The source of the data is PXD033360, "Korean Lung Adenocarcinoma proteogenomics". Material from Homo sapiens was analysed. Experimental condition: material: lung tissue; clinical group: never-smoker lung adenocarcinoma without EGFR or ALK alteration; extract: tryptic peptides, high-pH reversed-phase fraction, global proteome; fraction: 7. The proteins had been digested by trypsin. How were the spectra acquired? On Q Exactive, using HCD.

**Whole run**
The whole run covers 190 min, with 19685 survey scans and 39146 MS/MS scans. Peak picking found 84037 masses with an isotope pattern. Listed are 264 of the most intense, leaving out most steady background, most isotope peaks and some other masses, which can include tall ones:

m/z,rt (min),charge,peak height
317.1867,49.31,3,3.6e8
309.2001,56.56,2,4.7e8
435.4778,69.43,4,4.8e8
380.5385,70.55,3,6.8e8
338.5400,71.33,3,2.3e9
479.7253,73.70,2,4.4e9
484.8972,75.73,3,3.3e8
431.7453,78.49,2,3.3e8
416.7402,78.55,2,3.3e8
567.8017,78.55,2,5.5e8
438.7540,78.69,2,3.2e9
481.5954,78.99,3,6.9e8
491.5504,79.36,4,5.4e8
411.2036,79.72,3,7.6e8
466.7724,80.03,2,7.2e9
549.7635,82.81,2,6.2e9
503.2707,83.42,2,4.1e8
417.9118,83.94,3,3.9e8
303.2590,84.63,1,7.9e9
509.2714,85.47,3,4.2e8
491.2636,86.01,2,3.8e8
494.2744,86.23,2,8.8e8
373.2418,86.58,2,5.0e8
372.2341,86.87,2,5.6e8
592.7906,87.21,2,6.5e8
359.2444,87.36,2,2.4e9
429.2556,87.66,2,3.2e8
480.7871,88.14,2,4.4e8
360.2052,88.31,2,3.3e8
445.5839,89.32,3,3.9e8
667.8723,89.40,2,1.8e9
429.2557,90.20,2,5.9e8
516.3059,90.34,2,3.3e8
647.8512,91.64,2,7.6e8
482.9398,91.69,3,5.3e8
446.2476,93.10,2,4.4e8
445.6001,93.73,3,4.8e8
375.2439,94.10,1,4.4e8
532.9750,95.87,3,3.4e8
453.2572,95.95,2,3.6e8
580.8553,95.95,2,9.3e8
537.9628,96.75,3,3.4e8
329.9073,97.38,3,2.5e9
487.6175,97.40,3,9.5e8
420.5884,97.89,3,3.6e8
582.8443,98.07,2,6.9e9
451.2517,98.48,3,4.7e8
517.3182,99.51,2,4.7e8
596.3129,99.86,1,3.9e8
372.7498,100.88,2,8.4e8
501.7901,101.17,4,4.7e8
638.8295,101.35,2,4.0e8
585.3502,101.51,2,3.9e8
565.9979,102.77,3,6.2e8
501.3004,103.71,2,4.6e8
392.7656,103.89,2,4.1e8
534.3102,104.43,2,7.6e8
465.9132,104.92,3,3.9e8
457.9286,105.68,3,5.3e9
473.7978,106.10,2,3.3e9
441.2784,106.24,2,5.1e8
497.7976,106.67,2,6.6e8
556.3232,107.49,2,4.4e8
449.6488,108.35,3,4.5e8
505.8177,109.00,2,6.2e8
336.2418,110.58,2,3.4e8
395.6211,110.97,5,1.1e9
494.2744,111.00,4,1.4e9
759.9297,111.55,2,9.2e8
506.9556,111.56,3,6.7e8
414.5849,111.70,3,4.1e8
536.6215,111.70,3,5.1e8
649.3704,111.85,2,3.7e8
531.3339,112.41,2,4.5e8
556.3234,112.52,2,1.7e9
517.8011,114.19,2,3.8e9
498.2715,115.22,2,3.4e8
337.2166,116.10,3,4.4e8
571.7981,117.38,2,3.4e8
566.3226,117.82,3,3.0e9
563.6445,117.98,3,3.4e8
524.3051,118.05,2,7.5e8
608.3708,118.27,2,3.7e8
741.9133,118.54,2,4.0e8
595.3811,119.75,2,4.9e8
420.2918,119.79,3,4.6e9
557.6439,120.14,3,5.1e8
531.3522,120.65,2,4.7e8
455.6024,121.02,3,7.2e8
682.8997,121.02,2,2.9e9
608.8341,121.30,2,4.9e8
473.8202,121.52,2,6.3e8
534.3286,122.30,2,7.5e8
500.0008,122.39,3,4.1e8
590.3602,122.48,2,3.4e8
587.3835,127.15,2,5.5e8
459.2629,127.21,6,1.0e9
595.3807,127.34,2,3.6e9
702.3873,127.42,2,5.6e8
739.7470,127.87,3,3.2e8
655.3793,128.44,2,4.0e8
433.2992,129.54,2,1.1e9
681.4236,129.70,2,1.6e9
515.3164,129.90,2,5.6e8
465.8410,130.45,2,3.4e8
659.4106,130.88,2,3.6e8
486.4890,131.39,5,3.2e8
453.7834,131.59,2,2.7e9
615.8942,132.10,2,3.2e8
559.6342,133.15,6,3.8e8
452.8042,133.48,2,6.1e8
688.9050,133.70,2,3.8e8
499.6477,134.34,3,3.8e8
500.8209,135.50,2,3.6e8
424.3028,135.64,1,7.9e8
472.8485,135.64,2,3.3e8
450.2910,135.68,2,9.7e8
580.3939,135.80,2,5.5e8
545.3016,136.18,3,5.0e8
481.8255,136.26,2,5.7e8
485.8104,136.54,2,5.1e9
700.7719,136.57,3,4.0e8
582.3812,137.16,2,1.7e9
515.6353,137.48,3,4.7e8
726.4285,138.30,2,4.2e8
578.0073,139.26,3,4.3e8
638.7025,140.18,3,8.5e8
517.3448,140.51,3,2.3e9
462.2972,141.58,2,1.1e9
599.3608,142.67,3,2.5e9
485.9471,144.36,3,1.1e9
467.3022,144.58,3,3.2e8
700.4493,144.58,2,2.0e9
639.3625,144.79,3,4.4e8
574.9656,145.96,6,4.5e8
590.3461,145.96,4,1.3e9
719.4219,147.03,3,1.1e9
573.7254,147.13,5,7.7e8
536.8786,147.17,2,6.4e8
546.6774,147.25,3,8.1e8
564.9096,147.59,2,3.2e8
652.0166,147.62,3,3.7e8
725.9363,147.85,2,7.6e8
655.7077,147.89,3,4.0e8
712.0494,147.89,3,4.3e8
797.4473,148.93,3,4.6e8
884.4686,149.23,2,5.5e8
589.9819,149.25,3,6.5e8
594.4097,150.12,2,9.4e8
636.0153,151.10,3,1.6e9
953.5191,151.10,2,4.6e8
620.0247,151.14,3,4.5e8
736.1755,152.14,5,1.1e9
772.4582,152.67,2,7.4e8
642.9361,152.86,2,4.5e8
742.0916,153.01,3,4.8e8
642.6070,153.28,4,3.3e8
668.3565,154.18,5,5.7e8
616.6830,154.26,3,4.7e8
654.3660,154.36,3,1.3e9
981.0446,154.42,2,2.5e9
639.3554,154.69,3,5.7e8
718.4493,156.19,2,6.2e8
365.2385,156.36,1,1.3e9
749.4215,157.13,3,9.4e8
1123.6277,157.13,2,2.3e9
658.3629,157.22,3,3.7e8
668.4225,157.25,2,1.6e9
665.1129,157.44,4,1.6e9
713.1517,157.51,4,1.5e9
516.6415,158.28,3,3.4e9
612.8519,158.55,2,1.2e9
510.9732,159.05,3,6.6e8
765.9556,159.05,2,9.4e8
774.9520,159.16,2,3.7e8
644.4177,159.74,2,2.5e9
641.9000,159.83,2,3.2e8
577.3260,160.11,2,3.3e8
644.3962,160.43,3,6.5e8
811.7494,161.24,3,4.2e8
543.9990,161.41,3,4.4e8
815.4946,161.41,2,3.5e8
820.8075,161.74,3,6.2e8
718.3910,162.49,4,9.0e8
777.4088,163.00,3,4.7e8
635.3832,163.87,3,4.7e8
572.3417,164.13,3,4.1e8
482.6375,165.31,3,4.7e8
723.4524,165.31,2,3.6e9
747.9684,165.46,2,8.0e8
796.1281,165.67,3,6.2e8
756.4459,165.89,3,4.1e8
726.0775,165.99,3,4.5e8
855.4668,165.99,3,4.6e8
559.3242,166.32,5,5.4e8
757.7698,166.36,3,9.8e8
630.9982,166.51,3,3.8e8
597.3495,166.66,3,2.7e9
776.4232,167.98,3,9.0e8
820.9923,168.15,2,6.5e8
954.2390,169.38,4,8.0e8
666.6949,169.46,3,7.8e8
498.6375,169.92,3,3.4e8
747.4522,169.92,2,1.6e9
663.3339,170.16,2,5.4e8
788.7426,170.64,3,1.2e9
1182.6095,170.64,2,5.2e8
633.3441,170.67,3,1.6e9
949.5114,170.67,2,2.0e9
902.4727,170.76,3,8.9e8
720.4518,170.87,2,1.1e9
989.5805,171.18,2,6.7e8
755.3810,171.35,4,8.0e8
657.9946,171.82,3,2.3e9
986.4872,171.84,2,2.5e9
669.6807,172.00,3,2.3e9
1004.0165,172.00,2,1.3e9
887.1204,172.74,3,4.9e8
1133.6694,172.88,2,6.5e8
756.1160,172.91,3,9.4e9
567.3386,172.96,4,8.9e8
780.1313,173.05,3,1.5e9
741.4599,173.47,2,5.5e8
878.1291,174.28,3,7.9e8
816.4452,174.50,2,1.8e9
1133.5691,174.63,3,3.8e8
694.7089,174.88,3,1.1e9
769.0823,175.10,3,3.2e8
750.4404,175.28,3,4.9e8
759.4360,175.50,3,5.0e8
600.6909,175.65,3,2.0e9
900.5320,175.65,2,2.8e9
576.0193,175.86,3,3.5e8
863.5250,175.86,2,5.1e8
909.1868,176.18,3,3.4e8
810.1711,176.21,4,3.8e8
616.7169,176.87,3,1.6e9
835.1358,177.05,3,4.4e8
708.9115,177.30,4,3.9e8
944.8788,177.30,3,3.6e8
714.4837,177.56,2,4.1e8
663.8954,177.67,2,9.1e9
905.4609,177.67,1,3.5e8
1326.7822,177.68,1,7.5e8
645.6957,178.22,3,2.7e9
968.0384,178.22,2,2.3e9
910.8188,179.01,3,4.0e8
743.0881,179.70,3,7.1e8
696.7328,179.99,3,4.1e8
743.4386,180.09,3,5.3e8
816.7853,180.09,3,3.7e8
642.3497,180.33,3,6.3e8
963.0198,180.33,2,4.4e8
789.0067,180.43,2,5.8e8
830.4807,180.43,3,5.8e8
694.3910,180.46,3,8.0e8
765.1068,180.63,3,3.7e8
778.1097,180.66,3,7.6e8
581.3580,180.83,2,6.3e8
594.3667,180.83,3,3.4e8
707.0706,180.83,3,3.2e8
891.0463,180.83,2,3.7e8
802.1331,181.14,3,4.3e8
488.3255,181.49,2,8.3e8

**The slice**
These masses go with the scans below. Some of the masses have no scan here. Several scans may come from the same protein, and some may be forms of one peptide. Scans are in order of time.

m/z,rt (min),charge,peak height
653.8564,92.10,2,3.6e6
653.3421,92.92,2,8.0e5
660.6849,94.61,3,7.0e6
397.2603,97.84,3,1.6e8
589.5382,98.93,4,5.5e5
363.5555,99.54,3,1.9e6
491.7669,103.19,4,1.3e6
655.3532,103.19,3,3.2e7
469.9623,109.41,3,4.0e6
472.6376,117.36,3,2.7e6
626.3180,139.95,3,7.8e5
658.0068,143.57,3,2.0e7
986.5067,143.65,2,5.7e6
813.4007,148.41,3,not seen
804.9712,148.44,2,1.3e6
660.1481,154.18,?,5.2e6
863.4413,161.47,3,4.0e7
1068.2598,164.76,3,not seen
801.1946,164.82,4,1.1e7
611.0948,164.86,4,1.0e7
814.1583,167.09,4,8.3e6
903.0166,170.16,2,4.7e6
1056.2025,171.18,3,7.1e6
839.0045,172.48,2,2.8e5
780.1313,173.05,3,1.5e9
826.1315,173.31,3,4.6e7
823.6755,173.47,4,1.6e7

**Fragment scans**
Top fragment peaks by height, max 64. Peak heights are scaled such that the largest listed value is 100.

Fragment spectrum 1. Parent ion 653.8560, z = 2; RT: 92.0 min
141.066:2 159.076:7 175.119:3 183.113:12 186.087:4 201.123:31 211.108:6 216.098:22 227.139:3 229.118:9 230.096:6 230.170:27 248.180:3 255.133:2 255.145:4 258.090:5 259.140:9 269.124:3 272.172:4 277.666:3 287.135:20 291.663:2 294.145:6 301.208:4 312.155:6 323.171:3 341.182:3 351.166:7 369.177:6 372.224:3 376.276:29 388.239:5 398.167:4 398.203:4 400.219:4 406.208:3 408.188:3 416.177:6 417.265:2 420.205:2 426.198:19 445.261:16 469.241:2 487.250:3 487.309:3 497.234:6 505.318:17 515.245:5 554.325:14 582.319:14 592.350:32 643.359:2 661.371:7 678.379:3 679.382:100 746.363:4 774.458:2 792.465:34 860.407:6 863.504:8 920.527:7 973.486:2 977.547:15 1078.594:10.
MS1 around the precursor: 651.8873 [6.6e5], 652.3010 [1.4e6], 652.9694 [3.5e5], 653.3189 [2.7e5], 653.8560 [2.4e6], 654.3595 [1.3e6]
Labelled peaks: 376.28 = y1 +K[TMT6plex] | 505.32 = y2 +E | 592.35 = y3 +S | 679.38 = y4 +S | 792.47 = y5 +I | 863.50 = y6 +A | 920.53 = y7 +G | 977.55 = y8 +G | 1078.59 = y9 +T | 229.12 = b2 +EV | 515.25 = b6 | 487.31 = y2-H2O | 661.37 = y4-H2O | 774.46 = y5-H2O | 211.11 = b2-H2O | 312.16 = b3-H2O | 369.18 = b4-H2O | 426.20 = b5-H2O | 497.23 = b6-H2O | 201.12 = a2 | 487.25 = a6 | 141.07 = TG-H2O internal | 159.08 = TG internal | 186.09 = GGA internal | 216.10 = TGG internal | 287.14 = TGGA internal | 230.17 = cleaved tag
Proposed sequence: EVTGGAISSEK[TMT6plex] (99%)

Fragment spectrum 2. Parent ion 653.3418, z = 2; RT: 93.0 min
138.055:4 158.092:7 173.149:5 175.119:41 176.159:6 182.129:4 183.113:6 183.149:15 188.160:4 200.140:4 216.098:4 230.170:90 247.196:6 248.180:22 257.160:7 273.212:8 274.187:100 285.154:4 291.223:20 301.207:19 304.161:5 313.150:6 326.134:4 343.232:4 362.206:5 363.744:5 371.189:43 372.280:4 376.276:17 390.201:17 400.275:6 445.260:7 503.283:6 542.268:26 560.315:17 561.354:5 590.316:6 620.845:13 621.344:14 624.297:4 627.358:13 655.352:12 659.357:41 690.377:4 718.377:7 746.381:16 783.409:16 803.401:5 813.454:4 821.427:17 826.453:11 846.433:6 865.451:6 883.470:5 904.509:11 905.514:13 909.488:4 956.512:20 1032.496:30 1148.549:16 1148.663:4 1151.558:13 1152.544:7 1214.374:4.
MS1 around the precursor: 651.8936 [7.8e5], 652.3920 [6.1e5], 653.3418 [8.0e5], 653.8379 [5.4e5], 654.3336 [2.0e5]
Labelled peaks: 175.12 = y1 +R | 274.19 = y2 +V | 803.40 = y7 | 390.20 = b1 +[TMT6plex]-C[Carbamidomethyl] | 503.28 = b2 +L | 590.32 = b3 +S | 718.38 = b4 +Q | 846.43 = b5 +Q | 1032.50 = b7 +AD | 158.09 = y1-NH3 | 257.16 = y2-NH3 | 362.21 = a1 | 690.38 = a4 | 230.17 = cleaved tag
Proposed sequence: [TMT6plex]-C[Carbamidomethyl]LSQQADVR (90%)

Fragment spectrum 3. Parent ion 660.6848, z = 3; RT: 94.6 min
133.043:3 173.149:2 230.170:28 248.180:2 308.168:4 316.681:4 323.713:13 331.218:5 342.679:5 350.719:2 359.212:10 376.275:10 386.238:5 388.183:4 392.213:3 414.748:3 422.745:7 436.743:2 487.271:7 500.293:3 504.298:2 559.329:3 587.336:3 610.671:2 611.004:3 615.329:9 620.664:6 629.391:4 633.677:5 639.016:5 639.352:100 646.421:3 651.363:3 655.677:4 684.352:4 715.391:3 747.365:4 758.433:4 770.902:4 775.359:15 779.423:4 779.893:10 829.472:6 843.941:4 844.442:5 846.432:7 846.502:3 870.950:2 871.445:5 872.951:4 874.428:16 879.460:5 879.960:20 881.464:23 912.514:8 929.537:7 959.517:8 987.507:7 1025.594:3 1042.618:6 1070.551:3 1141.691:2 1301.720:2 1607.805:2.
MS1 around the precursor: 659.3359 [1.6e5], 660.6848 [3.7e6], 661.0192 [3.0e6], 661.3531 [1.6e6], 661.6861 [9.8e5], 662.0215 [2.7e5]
Labelled peaks: 376.28 = y1 +K[TMT6plex] | 646.42 = y3 +NR | 323.71 = y3 2+ | 846.50 = y5 +AE | 359.21 = b1 +[TMT6plex]-E | 487.27 = b2 +Q | 615.33 = b3 +Q | 775.36 = b4 +C[Carbamidomethyl] | 874.43 = b5 +V | 987.51 = b6 +I | 629.39 = y3-NH3 | 758.43 = y4-NH3 | 829.47 = y5-NH3 | 414.75 = y5-H2O 2+ | 929.54 = y6-CH4SO | 1042.62 = y7-CH4SO | 1141.69 = y8-CH4SO | 1301.72 = y9-CH4SO | 1070.55 = b7-CH4SO | 331.22 = a1 | 587.34 = a3 | 747.37 = a4 | 846.43 = a5 | 959.52 = a6 | 639.35 = precursor-CH4SO 3+ | 133.04 = imm. C(cam) | 230.17 = cleaved tag
Proposed sequence: [TMT6plex]-EQQC[Carbamidomethyl]VIM[Oxidation]AENRK[TMT6plex] (99%)

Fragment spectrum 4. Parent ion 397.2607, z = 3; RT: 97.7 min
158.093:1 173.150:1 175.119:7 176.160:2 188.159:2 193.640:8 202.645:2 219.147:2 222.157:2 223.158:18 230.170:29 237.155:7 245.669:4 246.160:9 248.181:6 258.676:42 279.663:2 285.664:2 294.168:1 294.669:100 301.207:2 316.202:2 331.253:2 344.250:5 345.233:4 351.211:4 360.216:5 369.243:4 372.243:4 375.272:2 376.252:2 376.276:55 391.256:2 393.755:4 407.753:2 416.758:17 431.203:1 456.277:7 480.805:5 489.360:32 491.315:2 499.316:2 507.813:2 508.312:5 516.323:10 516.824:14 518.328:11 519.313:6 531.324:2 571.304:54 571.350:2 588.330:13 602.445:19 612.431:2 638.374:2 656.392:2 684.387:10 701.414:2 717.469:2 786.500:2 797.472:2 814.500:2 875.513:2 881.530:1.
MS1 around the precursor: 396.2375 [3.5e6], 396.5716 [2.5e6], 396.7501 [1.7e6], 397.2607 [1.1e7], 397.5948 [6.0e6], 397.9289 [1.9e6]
Labelled peaks: none made
Proposed sequence: no peptide assigned

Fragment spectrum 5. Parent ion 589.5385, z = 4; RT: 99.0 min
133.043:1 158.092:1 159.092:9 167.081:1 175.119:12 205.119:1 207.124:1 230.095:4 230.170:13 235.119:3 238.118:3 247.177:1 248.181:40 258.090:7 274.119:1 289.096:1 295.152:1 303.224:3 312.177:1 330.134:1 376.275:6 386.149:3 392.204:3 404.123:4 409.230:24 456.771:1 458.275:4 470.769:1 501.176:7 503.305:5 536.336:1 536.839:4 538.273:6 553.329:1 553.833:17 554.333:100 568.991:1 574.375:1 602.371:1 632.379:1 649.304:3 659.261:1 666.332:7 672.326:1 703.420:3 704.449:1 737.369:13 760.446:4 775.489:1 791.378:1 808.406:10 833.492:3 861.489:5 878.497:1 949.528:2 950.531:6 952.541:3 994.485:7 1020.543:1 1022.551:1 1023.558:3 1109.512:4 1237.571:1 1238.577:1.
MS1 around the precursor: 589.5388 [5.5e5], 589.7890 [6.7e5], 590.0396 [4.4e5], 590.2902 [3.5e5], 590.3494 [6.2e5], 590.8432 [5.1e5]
Labelled peaks: 175.12 = y1 +R | 312.18 = y2 +H | 409.23 = y3 +P | 205.12 = y3 2+ | 538.27 = y4 +E | 666.33 = y5 +Q | 737.37 = y6 +A | 808.41 = y7 +A | 994.49 = y8 +W | 1109.51 = y9 +D | 1237.57 = y10 +Q | 503.31 = b3 +[TMT6plex]-ATT | 602.37 = b4 +V | 703.42 = b5 +T | 760.45 = b6 +G | 861.49 = b7 +T | 158.09 = y1-NH3 | 295.15 = y2-NH3 | 392.20 = y3-NH3 | 649.30 = y5-NH3 | 791.38 = y7-NH3 | 574.38 = a4 | 833.49 = a7 | 386.15 = PC[Carbamidomethyl]Q internal | 404.12 = C[Carbamidomethyl]QD internal | 501.18 = PC[Carbamidomethyl]QD internal | 133.04 = imm. C(cam) | 159.09 = imm. W | 230.17 = cleaved tag | 1238.58 = y10 isotope
Proposed sequence: [TMT6plex]-ATTVTGTPC[Carbamidomethyl]QDWAAQEPHR (99%)

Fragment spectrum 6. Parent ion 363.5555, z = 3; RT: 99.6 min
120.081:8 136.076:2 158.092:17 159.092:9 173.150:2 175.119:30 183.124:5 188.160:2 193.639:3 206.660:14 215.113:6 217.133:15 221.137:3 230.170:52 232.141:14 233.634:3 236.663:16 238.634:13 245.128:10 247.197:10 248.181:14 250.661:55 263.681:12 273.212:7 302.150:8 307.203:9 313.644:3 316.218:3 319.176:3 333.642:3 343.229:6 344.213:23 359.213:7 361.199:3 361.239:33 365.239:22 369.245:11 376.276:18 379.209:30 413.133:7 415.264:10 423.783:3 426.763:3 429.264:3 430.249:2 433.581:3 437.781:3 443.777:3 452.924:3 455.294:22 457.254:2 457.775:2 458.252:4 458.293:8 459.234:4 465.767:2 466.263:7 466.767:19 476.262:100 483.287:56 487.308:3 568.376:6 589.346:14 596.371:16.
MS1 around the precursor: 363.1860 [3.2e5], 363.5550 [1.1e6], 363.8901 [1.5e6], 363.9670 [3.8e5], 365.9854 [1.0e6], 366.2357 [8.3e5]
Labelled peaks: 175.12 = y1 +R | 232.14 = y2 +G | 379.21 = y3 +F | 476.26 = y4 +P | 238.63 = y4 2+ | 589.35 = y5 +L | 344.21 = b1 +[TMT6plex]-N | 250.66 = b2 2+ +R | 307.20 = b3 2+ +L | 429.26 = b5 2+ +PF | 457.78 = b6 2+ +G | 158.09 = y1-NH3 | 215.11 = y2-NH3 | 361.20 = y3-H2O | 458.25 = y4-H2O | 459.23 = y4-NH3 | 483.29 = b2-NH3 | 596.37 = b3-NH3 | 316.22 = a1 | 217.13 = PF-CO internal | 245.13 = PF internal | 302.15 = PFG internal | 120.08 = imm. F | 230.17 = cleaved tag
Proposed sequence: [TMT6plex]-NRLPFGR (99%)

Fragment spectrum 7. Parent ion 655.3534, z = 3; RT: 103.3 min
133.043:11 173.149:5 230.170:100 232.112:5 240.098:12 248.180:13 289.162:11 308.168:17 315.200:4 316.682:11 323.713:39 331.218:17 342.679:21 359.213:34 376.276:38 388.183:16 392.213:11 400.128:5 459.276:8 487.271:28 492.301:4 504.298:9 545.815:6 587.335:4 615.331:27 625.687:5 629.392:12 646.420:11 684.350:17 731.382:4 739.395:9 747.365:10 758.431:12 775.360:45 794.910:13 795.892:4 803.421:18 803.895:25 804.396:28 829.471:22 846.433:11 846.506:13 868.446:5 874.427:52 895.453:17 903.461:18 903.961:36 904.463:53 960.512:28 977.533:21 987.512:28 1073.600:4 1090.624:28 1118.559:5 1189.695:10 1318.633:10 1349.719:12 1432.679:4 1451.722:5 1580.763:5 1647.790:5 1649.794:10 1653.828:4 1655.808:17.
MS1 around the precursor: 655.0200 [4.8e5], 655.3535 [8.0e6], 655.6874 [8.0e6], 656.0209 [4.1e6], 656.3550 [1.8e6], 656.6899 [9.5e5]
Against scan 3, this peptide measures about 15.99 Da lighter. Shared peaks include that scan's b3, b4, b5, b6, y1, y3, y3 2+ and y5.
Labelled peaks: 376.28 = y1 +K[TMT6plex] | 646.42 = y3 +NR | 323.71 = y3 2+ | 846.51 = y5 +AE | 977.53 = y6 +M | 1090.62 = y7 +I | 545.82 = y7 2+ | 1189.70 = y8 +V | 1349.72 = y9 +C[Carbamidomethyl] | 739.40 = y10 2+ +Q | 803.42 = y11 2+ +Q | 359.21 = b1 +[TMT6plex]-E | 487.27 = b2 +Q | 615.33 = b3 +Q | 775.36 = b4 +C[Carbamidomethyl] | 874.43 = b5 +V | 987.51 = b6 +I | 1118.56 = b7 +M | 1318.63 = b9 +AE | 1432.68 = b10 +N | 629.39 = y3-NH3 | 315.20 = y3-NH3 2+ | 758.43 = y4-NH3 | 829.47 = y5-NH3 | 960.51 = y6-NH3 | 1073.60 = y7-NH3 | 794.91 = y11-NH3 2+ | 331.22 = a1 | 459.28 = a2 | 587.34 = a3 | 747.37 = a4 | 846.43 = a5 | 133.04 = imm. C(cam) | 230.17 = cleaved tag
Proposed sequence: [TMT6plex]-EQQC[Carbamidomethyl]VIMAENRK[TMT6plex] (99%)

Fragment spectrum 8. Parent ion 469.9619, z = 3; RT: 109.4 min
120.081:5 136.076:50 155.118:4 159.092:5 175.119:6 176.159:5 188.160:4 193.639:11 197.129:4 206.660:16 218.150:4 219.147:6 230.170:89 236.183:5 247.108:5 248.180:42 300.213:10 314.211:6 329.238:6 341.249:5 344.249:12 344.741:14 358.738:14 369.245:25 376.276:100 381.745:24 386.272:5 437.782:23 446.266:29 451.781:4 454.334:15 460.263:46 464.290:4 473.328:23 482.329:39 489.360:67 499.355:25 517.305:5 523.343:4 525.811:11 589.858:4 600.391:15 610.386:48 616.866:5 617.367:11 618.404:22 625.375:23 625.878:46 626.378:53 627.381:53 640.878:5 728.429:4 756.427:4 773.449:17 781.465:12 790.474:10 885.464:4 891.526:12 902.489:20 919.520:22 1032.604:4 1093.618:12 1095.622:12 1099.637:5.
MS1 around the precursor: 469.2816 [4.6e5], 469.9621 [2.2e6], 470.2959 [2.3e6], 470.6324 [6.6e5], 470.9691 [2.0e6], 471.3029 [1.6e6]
Labelled peaks: 376.28 = y1 +K[TMT6plex] | 489.36 = y2 +I | 618.40 = y3 +E | 781.47 = y4 +Y | 386.27 = b1 +[TMT6plex]-R | 193.64 = b1 2+ | 499.36 = b2 +I | 314.21 = b3 2+ +Q | 790.47 = b4 +Y | 919.52 = b5 +E | 460.26 = b5 2+ | 1032.60 = b6 +I | 600.39 = y3-H2O | 482.33 = b2-NH3 | 610.39 = b3-NH3 | 773.45 = b4-NH3 | 902.49 = b5-NH3 | 891.53 = a5 | 464.29 = precursor-NH3 3+ | 136.08 = imm. Y | 230.17 = cleaved tag
Proposed sequence: [TMT6plex]-RIQYEIK[TMT6plex] (99%)

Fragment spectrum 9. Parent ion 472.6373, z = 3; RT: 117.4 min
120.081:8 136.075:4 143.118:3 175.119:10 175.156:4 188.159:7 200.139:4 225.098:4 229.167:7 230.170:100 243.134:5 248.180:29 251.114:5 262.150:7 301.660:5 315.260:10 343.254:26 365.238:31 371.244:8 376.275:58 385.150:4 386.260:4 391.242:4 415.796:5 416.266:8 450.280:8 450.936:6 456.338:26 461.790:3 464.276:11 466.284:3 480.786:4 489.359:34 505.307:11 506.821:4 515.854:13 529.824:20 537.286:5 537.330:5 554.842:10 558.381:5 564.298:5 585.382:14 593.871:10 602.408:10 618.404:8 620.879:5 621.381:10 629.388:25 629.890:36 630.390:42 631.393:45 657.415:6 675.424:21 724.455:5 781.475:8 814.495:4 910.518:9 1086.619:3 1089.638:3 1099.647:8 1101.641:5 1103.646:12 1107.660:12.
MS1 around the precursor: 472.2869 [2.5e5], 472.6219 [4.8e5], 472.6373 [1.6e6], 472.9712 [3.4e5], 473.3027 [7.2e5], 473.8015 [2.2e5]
Labelled peaks: 376.28 = y1 +K[TMT6plex] | 489.36 = y2 +L | 618.40 = y3 +E | 675.42 = y4 +G | 416.27 = y5 2+ +R | 480.79 = y6 2+ +E | 537.33 = y7 2+ +L | 343.25 = b1 +[TMT6plex]-L | 456.34 = b2 +L | 585.38 = b3 +E | 371.24 = b4 2+ +R | 464.28 = b6 2+ +GE | 657.42 = y4-H2O | 814.50 = y5-NH3 | 724.46 = b4-NH3 | 781.48 = b5-NH3 | 391.24 = b5-NH3 2+ | 910.52 = b6-NH3 | 315.26 = a1 | 230.17 = cleaved tag
Proposed sequence: [TMT6plex]-LLERGELK[TMT6plex] (99%)

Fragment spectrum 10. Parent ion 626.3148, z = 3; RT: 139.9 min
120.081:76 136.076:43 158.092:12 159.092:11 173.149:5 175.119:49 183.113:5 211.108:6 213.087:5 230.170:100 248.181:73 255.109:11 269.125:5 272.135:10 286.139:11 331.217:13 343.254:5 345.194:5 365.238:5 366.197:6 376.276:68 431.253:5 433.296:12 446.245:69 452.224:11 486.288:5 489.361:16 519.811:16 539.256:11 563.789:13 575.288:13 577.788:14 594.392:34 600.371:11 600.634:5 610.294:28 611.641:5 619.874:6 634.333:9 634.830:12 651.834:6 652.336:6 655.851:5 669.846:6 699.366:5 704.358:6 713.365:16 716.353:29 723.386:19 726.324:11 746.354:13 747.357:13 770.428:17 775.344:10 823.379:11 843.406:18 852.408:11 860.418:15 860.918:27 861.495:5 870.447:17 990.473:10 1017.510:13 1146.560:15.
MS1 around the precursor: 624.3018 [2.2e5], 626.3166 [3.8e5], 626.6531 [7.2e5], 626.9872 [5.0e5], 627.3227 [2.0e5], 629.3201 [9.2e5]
Labelled peaks: 175.12 = y1 +R | 452.22 = y3 +YN | 539.26 = y4 +S | 610.29 = y5 +A | 723.39 = y6 +L | 870.45 = y7 +F | 1017.51 = y8 +F | 1146.56 = y9 +E | 651.83 = y10 2+ +R | 716.35 = y11 2+ +E | 331.22 = b1 +[TMT6plex]-T | 446.25 = b2 +D | 575.29 = b3 +E | 366.20 = b4 2+ +R | 577.79 = b7 2+ +EFF | 634.33 = b8 2+ +L | 669.85 = b9 2+ +A | 713.37 = b10 2+ +S | 158.09 = y1-NH3 | 272.14 = y2-NH3 | 843.41 = b5-NH3 | 990.47 = b6-NH3 | 704.36 = b10-H2O 2+ | 120.08 = imm. F | 136.08 = imm. Y | 230.17 = cleaved tag | 634.83 = b8 2+ isotope | 652.34 = y10 2+ isotope
Proposed sequence: [TMT6plex]-TDEREFFLASYNR (99%)

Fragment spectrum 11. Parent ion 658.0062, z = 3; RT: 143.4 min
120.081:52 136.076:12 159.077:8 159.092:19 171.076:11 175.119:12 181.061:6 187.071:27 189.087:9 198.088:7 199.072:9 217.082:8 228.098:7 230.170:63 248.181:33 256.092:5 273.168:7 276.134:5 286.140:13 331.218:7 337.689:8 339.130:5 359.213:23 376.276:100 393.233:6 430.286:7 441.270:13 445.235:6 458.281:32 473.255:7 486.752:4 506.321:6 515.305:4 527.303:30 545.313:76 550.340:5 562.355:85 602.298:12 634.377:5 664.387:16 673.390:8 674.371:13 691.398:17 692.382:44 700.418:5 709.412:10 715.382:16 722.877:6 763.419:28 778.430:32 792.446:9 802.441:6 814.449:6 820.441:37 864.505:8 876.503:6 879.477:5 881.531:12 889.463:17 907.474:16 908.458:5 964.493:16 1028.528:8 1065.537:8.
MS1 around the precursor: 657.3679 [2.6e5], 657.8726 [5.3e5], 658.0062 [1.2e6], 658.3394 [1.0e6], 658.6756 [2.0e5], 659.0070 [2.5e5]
Labelled peaks: 376.28 = y1 +K[TMT6plex] | 562.36 = y2 +W | 691.40 = y3 +E | 778.43 = y4 +S | 964.49 = y6 +GE | 359.21 = b1 +[TMT6plex]-E | 458.28 = b2 +V | 545.31 = b3 +S | 692.38 = b4 +F | 820.44 = b5 +Q | 907.47 = b6 +S | 1065.54 = b8 +TG | 273.17 = y2-NH3 2+ | 673.39 = y3-H2O | 337.69 = y3-NH3 2+ | 445.24 = y5-H2O 2+ | 527.30 = b3-H2O | 674.37 = b4-H2O | 889.46 = b6-H2O | 331.22 = a1 | 430.29 = a2 | 664.39 = a4 | 792.45 = a5 | 879.48 = a6 | 159.08 = TG internal | 171.08 = ST-H2O internal | 187.07 = GE internal | 189.09 = ST internal | 199.07 = ES-H2O internal | 217.08 = ES internal | 276.13 = FQ internal | 120.08 = imm. F | 159.09 = imm. W | 230.17 = cleaved tag
Proposed sequence: [TMT6plex]-EVSFQSTGESEWK[TMT6plex] (99%)

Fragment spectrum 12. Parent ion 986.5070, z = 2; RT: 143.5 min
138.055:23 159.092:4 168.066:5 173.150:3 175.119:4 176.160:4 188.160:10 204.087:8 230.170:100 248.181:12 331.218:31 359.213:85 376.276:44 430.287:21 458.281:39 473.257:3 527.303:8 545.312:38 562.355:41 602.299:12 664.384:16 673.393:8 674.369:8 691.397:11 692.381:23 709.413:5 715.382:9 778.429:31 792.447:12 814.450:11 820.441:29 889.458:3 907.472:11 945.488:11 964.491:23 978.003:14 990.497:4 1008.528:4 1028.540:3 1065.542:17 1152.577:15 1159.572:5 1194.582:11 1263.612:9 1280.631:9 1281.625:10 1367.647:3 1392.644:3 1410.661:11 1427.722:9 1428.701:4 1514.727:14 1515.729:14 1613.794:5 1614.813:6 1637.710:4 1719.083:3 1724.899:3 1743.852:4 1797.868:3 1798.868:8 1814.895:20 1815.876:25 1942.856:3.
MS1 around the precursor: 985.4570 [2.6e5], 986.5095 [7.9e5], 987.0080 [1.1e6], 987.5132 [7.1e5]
The same neutral mass as scan 11, at another charge and at about the same time. The peaks in common include scan 11's b5, b6, b8, y1, y2, y3, y4 and y6.
Labelled peaks: 376.28 = y1 +K[TMT6plex] | 562.36 = y2 +W | 691.40 = y3 +E | 778.43 = y4 +S | 964.49 = y6 +GE | 1152.58 = y8 +ST | 1280.63 = y9 +Q | 1514.73 = y11 +SF | 1613.79 = y12 +V | 359.21 = b1 +[TMT6plex]-E | 458.28 = b2 +V | 545.31 = b3 +S | 692.38 = b4 +F | 820.44 = b5 +Q | 907.47 = b6 +S | 1008.53 = b7 +T | 1065.54 = b8 +G | 1194.58 = b9 +E | 1281.63 = b10 +S | 1410.66 = b11 +E | 673.39 = y3-H2O | 527.30 = b3-H2O | 674.37 = b4-H2O | 889.46 = b6-H2O | 1263.61 = b10-H2O | 1392.64 = b11-H2O | 331.22 = a1 | 430.29 = a2 | 664.38 = a4 | 792.45 = a5 | 978.00 = precursor-NH3 2+ | 159.09 = imm. W | 230.17 = cleaved tag | 1515.73 = y11 isotope
Proposed sequence: [TMT6plex]-EVSFQSTGESEWK[TMT6plex] (99%)

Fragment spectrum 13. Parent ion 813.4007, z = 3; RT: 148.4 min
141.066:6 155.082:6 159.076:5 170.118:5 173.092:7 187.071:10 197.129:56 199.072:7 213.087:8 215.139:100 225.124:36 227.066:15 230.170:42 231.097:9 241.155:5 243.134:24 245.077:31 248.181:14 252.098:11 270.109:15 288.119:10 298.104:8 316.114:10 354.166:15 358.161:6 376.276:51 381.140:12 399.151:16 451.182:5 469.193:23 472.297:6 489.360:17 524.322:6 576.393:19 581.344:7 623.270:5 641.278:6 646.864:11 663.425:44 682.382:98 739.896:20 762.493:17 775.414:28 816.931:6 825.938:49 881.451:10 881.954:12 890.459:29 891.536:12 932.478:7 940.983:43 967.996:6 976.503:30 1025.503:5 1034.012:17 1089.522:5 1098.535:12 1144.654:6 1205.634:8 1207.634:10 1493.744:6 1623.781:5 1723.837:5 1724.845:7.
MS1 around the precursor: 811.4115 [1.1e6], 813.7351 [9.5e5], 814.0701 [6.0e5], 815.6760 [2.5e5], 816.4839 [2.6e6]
Labelled peaks: none made
Proposed sequence: unassigned

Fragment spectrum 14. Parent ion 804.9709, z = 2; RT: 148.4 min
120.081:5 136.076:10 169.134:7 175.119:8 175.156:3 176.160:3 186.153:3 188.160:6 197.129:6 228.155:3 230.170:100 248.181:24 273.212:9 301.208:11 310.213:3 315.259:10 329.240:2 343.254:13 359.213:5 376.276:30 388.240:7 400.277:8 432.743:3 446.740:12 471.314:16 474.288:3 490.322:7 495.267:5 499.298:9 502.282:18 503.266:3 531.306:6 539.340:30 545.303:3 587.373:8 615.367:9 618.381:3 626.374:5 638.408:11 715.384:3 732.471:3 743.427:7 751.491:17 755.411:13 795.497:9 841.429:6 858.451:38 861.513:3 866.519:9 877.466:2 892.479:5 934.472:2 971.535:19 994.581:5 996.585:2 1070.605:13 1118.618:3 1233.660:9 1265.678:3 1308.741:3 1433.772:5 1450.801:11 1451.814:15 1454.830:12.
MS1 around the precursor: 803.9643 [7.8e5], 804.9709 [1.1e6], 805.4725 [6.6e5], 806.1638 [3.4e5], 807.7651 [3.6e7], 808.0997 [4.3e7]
Labelled peaks: 376.28 = y1 +K[TMT6plex] | 539.34 = y2 +Y | 638.41 = y3 +V | 751.49 = y4 +L | 866.52 = y5 +D | 994.58 = y6 +Q | 1308.74 = y9 +SNL | 301.21 = b1 +[TMT6plex]-A | 388.24 = b2 +S | 502.28 = b3 +N | 615.37 = b4 +L | 743.43 = b5 +Q | 858.45 = b6 +D | 971.54 = b7 +L | 1070.61 = b8 +V | 1233.66 = b9 +Y | 841.43 = b6-NH3 | 273.21 = a1 | 474.29 = a3 | 587.37 = a4 | 136.08 = imm. Y | 230.17 = cleaved tag
Proposed sequence: [TMT6plex]-ASNLQDLVYK[TMT6plex] (99%)

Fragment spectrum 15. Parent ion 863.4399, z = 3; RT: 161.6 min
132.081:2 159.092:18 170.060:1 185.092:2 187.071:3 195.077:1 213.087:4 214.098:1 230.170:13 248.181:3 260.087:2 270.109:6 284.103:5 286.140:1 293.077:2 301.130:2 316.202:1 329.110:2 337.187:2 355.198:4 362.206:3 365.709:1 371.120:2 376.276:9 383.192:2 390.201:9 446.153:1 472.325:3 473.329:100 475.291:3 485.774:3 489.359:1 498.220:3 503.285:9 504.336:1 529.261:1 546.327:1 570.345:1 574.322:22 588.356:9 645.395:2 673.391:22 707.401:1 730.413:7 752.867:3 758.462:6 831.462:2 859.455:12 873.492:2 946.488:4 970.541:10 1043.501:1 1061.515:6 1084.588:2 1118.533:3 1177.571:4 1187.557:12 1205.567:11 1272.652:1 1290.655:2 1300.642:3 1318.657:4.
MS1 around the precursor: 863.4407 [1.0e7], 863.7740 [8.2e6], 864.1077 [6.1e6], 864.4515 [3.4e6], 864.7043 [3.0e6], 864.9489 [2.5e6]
Labelled peaks: 376.28 = y1 +K[TMT6plex] | 473.33 = y2 +P | 588.36 = y3 +D | 758.46 = y5 +GI | 873.49 = y6 +D | 970.54 = y7 +P | 485.77 = y7 2+ | 1084.59 = y8 +N | 390.20 = b1 +[TMT6plex]-C[Carbamidomethyl] | 503.29 = b2 +I | 574.32 = b3 +A | 673.39 = b4 +V | 730.41 = b5 +G | 859.46 = b6 +E | 946.49 = b7 +S | 1061.52 = b8 +D | 1118.53 = b9 +G | 1205.57 = b10 +S | 1318.66 = b11 +I | 570.35 = y3-H2O | 1187.56 = b10-H2O | 1300.64 = b11-H2O | 362.21 = a1 | 475.29 = a2 | 546.33 = a3 | 645.40 = a4 | 831.46 = a6 | 1177.57 = a10 | 1290.66 = a11 | 185.09 = PD-CO internal | 187.07 = GE internal | 213.09 = PD internal | 260.09 = SDG internal | 270.11 = PDG internal | 286.14 = VGE internal | 301.13 = WN internal | 383.19 = PDGI internal | 498.22 = PDGID internal | 159.09 = imm. W | 230.17 = cleaved tag
Proposed sequence: [TMT6plex]-C[Carbamidomethyl]IAVGESDGSIWNPDGIDPK[TMT6plex] (99%)

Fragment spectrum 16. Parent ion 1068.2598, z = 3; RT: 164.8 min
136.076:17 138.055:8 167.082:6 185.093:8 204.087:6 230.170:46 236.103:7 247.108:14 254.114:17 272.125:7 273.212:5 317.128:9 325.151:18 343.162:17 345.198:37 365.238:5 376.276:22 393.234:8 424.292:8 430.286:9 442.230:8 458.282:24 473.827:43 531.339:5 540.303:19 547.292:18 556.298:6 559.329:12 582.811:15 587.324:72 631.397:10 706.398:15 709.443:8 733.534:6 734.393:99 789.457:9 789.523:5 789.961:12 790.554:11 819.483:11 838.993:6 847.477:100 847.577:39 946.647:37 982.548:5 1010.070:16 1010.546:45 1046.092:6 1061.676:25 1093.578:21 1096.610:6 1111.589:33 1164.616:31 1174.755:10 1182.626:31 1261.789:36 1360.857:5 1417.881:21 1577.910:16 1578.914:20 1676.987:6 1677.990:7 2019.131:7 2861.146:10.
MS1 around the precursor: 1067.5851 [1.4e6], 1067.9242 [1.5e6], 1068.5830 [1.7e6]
Labelled peaks: 376.28 = y1 +K[TMT6plex] | 733.53 = y2 +K[TMT6plex] | 790.55 = y3 +G | 847.58 = y4 +G | 424.29 = y4 2+ | 946.65 = y5 +V | 473.83 = y5 2+ | 1061.68 = y6 +D | 531.34 = y6 2+ | 1174.76 = y7 +L | 1261.79 = y8 +S | 631.40 = y8 2+ | 1360.86 = y9 +V | 1417.88 = y10 +G | 709.44 = y10 2+ | 1577.91 = y11 +C[Carbamidomethyl] | 789.46 = y11 2+ | 1676.99 = y12 +V | 838.99 = y12 2+ | 2019.13 = y16 | 1010.07 = y16 2+ | 345.20 = b1 +[TMT6plex]-D | 458.28 = b2 +I | 587.32 = b3 +E | 734.39 = b4 +F | 847.48 = b5 +I | 1010.55 = b6 +Y | 1111.59 = b7 +T | 1182.63 = b8 +A | 1093.58 = b7-H2O | 1164.62 = b8-H2O | 430.29 = a2 | 559.33 = a3 | 706.40 = a4 | 819.48 = a5 | 982.55 = a6 | 167.08 = PS-H2O internal | 185.09 = PS internal | 254.11 = PSS-H2O internal | 272.13 = PSS internal | 317.13 = VC[Carbamidomethyl]G internal | 343.16 = APSS internal | 442.23 = PSSAV internal | 136.08 = imm. Y | 230.17 = cleaved tag | 789.96 = y11 2+ isotope | 1578.91 = y11 isotope | 1677.99 = y12 isotope
Proposed sequence: [TMT6plex]-DIEFIYTAPSSAVC[Carbamidomethyl]GVSLDVGGK[TMT6plex]K[TMT6plex] at M+2 (99%)

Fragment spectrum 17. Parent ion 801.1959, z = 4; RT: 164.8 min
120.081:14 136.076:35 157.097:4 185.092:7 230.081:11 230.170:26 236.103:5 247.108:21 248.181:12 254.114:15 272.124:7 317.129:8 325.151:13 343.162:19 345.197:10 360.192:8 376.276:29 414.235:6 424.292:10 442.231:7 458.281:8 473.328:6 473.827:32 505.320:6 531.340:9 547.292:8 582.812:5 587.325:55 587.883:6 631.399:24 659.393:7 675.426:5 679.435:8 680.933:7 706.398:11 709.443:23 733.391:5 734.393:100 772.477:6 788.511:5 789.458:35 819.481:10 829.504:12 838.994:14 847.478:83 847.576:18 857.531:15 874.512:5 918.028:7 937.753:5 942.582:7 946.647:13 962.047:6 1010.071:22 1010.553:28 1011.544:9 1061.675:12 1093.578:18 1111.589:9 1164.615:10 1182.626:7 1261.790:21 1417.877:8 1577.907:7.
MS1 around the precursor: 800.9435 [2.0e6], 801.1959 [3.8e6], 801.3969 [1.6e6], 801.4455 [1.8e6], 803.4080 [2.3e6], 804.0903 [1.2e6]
Labelled peaks: 376.28 = y1 +K[TMT6plex] | 847.58 = y4 +GGK[TMT6plex] | 424.29 = y4 2+ | 946.65 = y5 +V | 473.83 = y5 2+ | 1061.68 = y6 +D | 531.34 = y6 2+ | 587.88 = y7 2+ +L | 1261.79 = y8 +S | 631.40 = y8 2+ | 680.93 = y9 2+ +V | 1417.88 = y10 +G | 709.44 = y10 2+ | 1577.91 = y11 +C[Carbamidomethyl] | 789.46 = y11 2+ | 838.99 = y12 2+ +V | 874.51 = y13 2+ +A | 918.03 = y14 2+ +S | 1010.07 = y16 2+ +PS | 345.20 = b1 +[TMT6plex]-D | 458.28 = b2 +I | 587.33 = b3 +E | 734.39 = b4 +F | 847.48 = b5 +I | 1111.59 = b7 +YT | 1182.63 = b8 +A | 1093.58 = b7-H2O | 1164.62 = b8-H2O | 706.40 = a4 | 819.48 = a5 | 157.10 = GV internal | 185.09 = PS internal | 254.11 = PSS-H2O internal | 272.12 = PSS internal | 317.13 = VC[Carbamidomethyl]G internal | 343.16 = APSS internal | 442.23 = PSSAV internal | 120.08 = imm. F | 136.08 = imm. Y | 230.17 = cleaved tag
Proposed sequence: [TMT6plex]-DIEFIYTAPSSAVC[Carbamidomethyl]GVSLDVGGK[TMT6plex]K[TMT6plex] at M+1 (99%)

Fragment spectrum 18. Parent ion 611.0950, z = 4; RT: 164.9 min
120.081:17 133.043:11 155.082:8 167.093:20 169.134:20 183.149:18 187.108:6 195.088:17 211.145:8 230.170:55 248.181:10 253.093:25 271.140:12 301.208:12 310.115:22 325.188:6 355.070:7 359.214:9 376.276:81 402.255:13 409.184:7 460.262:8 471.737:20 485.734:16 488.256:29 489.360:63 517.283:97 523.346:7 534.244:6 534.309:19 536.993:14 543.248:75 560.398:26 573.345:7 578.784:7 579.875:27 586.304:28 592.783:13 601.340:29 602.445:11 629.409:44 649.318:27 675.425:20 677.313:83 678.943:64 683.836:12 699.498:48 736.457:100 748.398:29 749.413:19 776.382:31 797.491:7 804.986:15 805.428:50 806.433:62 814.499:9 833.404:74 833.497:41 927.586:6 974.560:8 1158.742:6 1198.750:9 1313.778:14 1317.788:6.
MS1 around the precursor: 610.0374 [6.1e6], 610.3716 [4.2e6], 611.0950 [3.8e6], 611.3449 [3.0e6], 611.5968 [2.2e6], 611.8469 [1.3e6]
Labelled peaks: 376.28 = y1 +K[TMT6plex] | 489.36 = y2 +I | 560.40 = y3 +A | 675.43 = y4 +D | 1158.74 = y8 | 579.88 = y8 2+ | 629.41 = y9 2+ +V | 678.94 = y10 2+ +V | 736.46 = y11 2+ +D | 804.99 = y12 2+ +H | 536.99 = y12 3+ | 833.50 = y13 2+ +G | 301.21 = b1 +[TMT6plex]-A | 402.26 = b2 +T | 517.28 = b3 +D | 677.31 = b4 +C[Carbamidomethyl] | 776.38 = b5 +V | 833.40 = b6 +G | 485.73 = b7 2+ +H | 543.25 = b8 2+ +D | 592.78 = b9 2+ +V | 814.50 = y5-NH3 | 927.59 = y6-NH3 | 534.24 = b8-H2O 2+ | 683.84 = b11-H2O 2+ | 649.32 = a4 | 167.09 = GH-CO internal | 195.09 = GH internal | 253.09 = HD internal | 310.12 = GHD internal | 409.18 = VGHD internal | 133.04 = imm. C(cam) | 230.17 = cleaved tag
Proposed sequence: [TMT6plex]-ATDC[Carbamidomethyl]VGHDVVTLLRDAIK[TMT6plex] (99%)

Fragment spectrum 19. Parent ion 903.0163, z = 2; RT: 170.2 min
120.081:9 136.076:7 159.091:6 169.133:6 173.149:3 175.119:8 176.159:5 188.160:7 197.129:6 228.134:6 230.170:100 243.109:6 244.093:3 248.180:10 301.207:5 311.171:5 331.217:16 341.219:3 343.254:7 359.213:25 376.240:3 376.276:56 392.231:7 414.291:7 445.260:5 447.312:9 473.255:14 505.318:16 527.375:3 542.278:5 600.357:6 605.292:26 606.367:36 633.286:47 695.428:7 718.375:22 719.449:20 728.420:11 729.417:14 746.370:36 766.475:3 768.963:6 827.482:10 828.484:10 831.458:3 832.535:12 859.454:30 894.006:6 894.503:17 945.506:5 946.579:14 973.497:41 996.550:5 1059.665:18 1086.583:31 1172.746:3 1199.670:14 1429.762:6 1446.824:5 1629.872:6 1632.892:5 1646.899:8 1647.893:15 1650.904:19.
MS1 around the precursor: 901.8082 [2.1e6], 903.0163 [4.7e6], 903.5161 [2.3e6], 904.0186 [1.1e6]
Labelled peaks: 376.28 = y1 +K[TMT6plex] | 505.32 = y2 +E | 606.37 = y3 +T | 719.45 = y4 +L | 832.54 = y5 +L | 946.58 = y6 +N | 1059.67 = y7 +L | 1172.75 = y8 +I | 1446.82 = y10 +NC[Carbamidomethyl] | 359.21 = b1 +[TMT6plex]-E | 473.26 = b2 +N | 633.29 = b3 +C[Carbamidomethyl] | 746.37 = b4 +I | 859.45 = b5 +L | 973.50 = b6 +N | 1086.58 = b7 +L | 1199.67 = b8 +L | 1429.76 = b10 +TE | 331.22 = a1 | 445.26 = a2 | 605.29 = a3 | 718.38 = a4 | 831.46 = a5 | 945.51 = a6 | 894.01 = precursor-H2O 2+ | 894.50 = precursor-NH3 2+ | 228.13 = LN internal | 341.22 = ILN internal | 230.17 = cleaved tag
Proposed sequence: [TMT6plex]-ENC[Carbamidomethyl]ILNLLTEK[TMT6plex] (99%)

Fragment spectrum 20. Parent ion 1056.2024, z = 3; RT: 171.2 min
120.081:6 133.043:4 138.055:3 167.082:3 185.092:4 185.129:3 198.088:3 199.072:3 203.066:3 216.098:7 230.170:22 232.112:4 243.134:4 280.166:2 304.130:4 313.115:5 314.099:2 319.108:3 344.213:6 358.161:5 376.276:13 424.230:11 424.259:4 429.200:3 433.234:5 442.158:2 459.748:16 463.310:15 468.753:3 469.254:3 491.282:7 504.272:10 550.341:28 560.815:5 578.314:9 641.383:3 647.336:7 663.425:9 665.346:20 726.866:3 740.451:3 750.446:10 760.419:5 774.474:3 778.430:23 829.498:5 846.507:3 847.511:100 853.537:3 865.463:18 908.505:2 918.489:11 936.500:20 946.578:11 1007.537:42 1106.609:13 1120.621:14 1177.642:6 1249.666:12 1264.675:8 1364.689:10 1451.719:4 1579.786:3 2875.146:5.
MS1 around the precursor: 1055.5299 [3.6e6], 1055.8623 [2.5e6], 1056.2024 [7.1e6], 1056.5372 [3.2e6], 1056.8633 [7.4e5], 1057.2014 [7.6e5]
Labelled peaks: 376.28 = y1 +K[TMT6plex] | 463.31 = y2 +S | 550.34 = y3 +S | 663.43 = y4 +L | 847.51 = y6 +PS | 424.26 = y6 2+ | 946.58 = y7 +V | 1106.61 = y8 +C[Carbamidomethyl] | 1177.64 = y9 +A | 1264.68 = y10 +S | 344.21 = b1 +[TMT6plex]-N | 491.28 = b2 +F | 578.31 = b3 +S | 665.35 = b4 +S | 778.43 = b5 +I | 865.46 = b6 +S | 936.50 = b7 +A | 1007.54 = b8 +A | 1120.62 = b9 +L | 1249.67 = b10 +E | 1364.69 = b11 +D | 1451.72 = b12 +S | 1579.79 = b13 +Q | 829.50 = y6-H2O | 647.34 = b4-H2O | 760.42 = b5-H2O | 918.49 = b7-H2O | 908.51 = a7 | 167.08 = PS-H2O internal | 185.09 = PS internal | 185.13 = AL internal | 198.09 = SQ-H2O internal | 203.07 = DS internal | 216.10 = SQ internal | 243.13 = LE internal | 319.11 = SAC[Carbamidomethyl] internal | 358.16 = LED internal | 429.20 = ALED internal | 120.08 = imm. F | 133.04 = imm. C(cam) | 230.17 = cleaved tag
Proposed sequence: [TMT6plex]-NFSSISAALEDSQSSFSAC[Carbamidomethyl]VPSLSSK[TMT6plex] at M+2 (99%)

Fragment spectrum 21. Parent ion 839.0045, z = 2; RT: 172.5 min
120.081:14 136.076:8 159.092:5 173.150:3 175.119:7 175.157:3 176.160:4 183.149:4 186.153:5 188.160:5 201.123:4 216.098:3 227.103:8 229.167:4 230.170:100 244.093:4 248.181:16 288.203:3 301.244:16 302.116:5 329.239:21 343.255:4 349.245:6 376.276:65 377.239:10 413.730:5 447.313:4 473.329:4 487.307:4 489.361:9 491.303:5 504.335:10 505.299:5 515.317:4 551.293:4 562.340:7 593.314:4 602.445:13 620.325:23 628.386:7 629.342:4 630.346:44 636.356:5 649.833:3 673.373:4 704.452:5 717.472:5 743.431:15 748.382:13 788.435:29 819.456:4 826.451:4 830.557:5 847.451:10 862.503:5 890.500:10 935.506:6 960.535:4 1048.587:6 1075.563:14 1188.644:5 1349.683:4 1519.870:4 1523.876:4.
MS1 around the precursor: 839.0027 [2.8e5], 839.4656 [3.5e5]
Labelled peaks: 376.28 = y1 +K[TMT6plex] | 489.36 = y2 +L | 602.45 = y3 +L | 717.47 = y4 +D | 830.56 = y5 +L | 377.24 = b1 +[TMT6plex]-F | 505.30 = b2 +Q | 620.33 = b3 +D | 748.38 = b4 +Q | 847.45 = b5 +V | 960.54 = b6 +L | 1075.56 = b7 +D | 1188.64 = b8 +L | 349.25 = a1 | 819.46 = a5 | 120.08 = imm. F | 230.17 = cleaved tag
Proposed sequence: [TMT6plex]-FQDQVLDLLK[TMT6plex] (99%)

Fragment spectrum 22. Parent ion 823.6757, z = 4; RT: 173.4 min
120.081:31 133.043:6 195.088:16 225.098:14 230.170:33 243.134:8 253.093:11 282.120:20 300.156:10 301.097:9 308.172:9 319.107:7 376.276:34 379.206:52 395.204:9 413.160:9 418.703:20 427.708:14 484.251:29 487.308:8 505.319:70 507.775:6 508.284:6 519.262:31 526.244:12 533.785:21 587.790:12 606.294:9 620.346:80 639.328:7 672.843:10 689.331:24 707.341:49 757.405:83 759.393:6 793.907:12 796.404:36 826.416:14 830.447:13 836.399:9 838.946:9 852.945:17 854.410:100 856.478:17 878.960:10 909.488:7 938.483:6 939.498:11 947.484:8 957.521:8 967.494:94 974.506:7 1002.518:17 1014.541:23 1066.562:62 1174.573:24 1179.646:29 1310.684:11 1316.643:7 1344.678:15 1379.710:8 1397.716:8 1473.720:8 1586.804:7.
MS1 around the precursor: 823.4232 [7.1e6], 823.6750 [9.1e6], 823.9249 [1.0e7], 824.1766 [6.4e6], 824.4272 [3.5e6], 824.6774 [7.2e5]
Labelled peaks: 376.28 = y1 +K[TMT6plex] | 505.32 = y2 +E | 620.35 = y3 +D | 757.41 = y4 +H | 379.21 = y4 2+ | 856.48 = y5 +V | 957.52 = y6 +T | 1014.54 = y7 +G | 507.78 = y7 2+ | 1174.57 = y8 +C[Carbamidomethyl] | 587.79 = y8 2+ | 1344.68 = y10 +GI | 672.84 = y10 2+ | 1473.72 = y11 +E | 1586.80 = y12 +L | 793.91 = y12 2+ | 878.96 = y14 2+ +GI | 947.48 = y15 2+ +H | 519.26 = b3 +[TMT6plex]-SSD | 606.29 = b4 +S | 707.34 = b5 +T | 854.41 = b6 +F | 967.49 = b7 +L | 1066.56 = b8 +V | 1179.65 = b9 +L | 1310.68 = b10 +M | 1397.72 = b11 +S | 796.40 = b13 2+ +HG | 852.95 = b14 2+ +I | 909.49 = b15 2+ +L | 1002.52 = b17 2+ +EG | 487.31 = y2-H2O | 938.48 = y15-H2O 2+ | 689.33 = b5-H2O | 836.40 = b6-H2O | 1379.71 = b11-H2O | 826.42 = a6 | 939.50 = a7 | 195.09 = HG internal | 225.10 = SH internal | 243.13 = LE internal | 253.09 = HD internal | 282.12 = SHG internal | 300.16 = LEG internal | 301.10 = C[Carbamidomethyl]GT-H2O internal | 308.17 = HGI internal | 319.11 = C[Carbamidomethyl]GT internal | 395.20 = SHGI internal | 413.16 = MSHG internal | 120.08 = imm. F | 133.04 = imm. C(cam) | 230.17 = cleaved tag
Proposed sequence: [TMT6plex]-SSDSTFLVLMSHGILEGIC[Carbamidomethyl]GTVHDEK[TMT6plex] at M+1 (99%)

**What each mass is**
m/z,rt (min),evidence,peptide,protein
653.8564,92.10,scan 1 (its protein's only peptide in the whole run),EVTGGAISSEK[TMT6plex],COG2 (rests on one peptide)
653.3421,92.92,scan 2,[TMT6plex]-C[Carbamidomethyl]LSQQADVR,FANCI
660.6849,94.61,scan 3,[TMT6plex]-EQQC[Carbamidomethyl]VIM[Oxidation]AENRK[TMT6plex],PLG (or a close relative)
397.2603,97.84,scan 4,not assigned,-
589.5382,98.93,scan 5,[TMT6plex]-ATTVTGTPC[Carbamidomethyl]QDWAAQEPHR,PLG
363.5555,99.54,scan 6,[TMT6plex]-NRLPFGR,TTL
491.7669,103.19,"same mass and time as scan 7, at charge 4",[TMT6plex]-EQQC[Carbamidomethyl]VIMAENRK[TMT6plex],PLG (or a close relative)
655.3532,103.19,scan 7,[TMT6plex]-EQQC[Carbamidomethyl]VIMAENRK[TMT6plex],PLG (or a close relative)
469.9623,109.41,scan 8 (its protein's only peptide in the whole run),[TMT6plex]-RIQYEIK[TMT6plex],TIMP2 (rests on one peptide)
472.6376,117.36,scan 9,[TMT6plex]-LLERGELK[TMT6plex],SMC2
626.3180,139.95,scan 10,[TMT6plex]-TDEREFFLASYNR,TTL
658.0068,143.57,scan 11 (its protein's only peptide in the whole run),[TMT6plex]-EVSFQSTGESEWK[TMT6plex],C1QBP (rests on one peptide)
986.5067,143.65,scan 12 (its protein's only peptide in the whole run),[TMT6plex]-EVSFQSTGESEWK[TMT6plex],C1QBP (rests on one peptide)
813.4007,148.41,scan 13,not assigned,-
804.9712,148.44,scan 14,[TMT6plex]-ASNLQDLVYK[TMT6plex],SMC2
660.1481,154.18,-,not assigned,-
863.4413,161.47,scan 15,[TMT6plex]-C[Carbamidomethyl]IAVGESDGSIWNPDGIDPK[TMT6plex],GLUD1 (or a close relative)
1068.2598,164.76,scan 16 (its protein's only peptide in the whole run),[TMT6plex]-DIEFIYTAPSSAVC[Carbamidomethyl]GVSLDVGGK[TMT6plex]K[TMT6plex] at M+2,TIMP2 (rests on one peptide)
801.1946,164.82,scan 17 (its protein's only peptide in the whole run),[TMT6plex]-DIEFIYTAPSSAVC[Carbamidomethyl]GVSLDVGGK[TMT6plex]K[TMT6plex] at M+1,TIMP2 (rests on one peptide)
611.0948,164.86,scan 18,[TMT6plex]-ATDC[Carbamidomethyl]VGHDVVTLLRDAIK[TMT6plex],HK1
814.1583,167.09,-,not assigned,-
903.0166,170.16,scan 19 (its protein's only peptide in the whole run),[TMT6plex]-ENC[Carbamidomethyl]ILNLLTEK[TMT6plex],NOA1 (rests on one peptide)
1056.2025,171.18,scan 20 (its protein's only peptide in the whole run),[TMT6plex]-NFSSISAALEDSQSSFSAC[Carbamidomethyl]VPSLSSK[TMT6plex] at M+2,COG2 (rests on one peptide)
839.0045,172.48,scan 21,[TMT6plex]-FQDQVLDLLK[TMT6plex],FANCI
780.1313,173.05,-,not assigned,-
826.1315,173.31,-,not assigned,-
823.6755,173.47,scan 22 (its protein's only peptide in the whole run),[TMT6plex]-SSDSTFLVLMSHGILEGIC[Carbamidomethyl]GTVHDEK[TMT6plex] at M+1,CASP4 (rests on one peptide)

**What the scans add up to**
- Scans 1 and 20: 2 peptides of Conserved oligomeric Golgi complex subunit 2 (COG2, Q14746). These scans cover residues 292-302 and 545-570 of its 738 residues.
- Scans 2 and 21: 2 peptides of Fanconi anemia group I protein (FANCI, Q9NVI1). These scans cover residues 322-331 and 594-602 of its 1328 residues.
- Scans 3, 5 and 7: 2 peptides of Plasminogen (PLG, P00747). These scans cover residues 70-81 and 494-512 of its 810 residues. 1 of the peptides could also come from a close relative.
- Scans 6 and 10: 2 peptides of Tubulin--tyrosine ligase (TTL, Q8NG68). These scans cover residues 45-51 and 125-137 of its 377 residues.
- Scans 8, 16 and 17: 2 peptides of Metalloproteinase inhibitor 2 (TIMP2, P16035). These scans cover residues 68-74 and 85-108 of its 220 residues.
- Scans 9 and 14: 2 peptides of Structural maintenance of chromosomes protein 2 (SMC2, O95347). These scans cover residues 59-68 and 563-570 of its 1197 residues.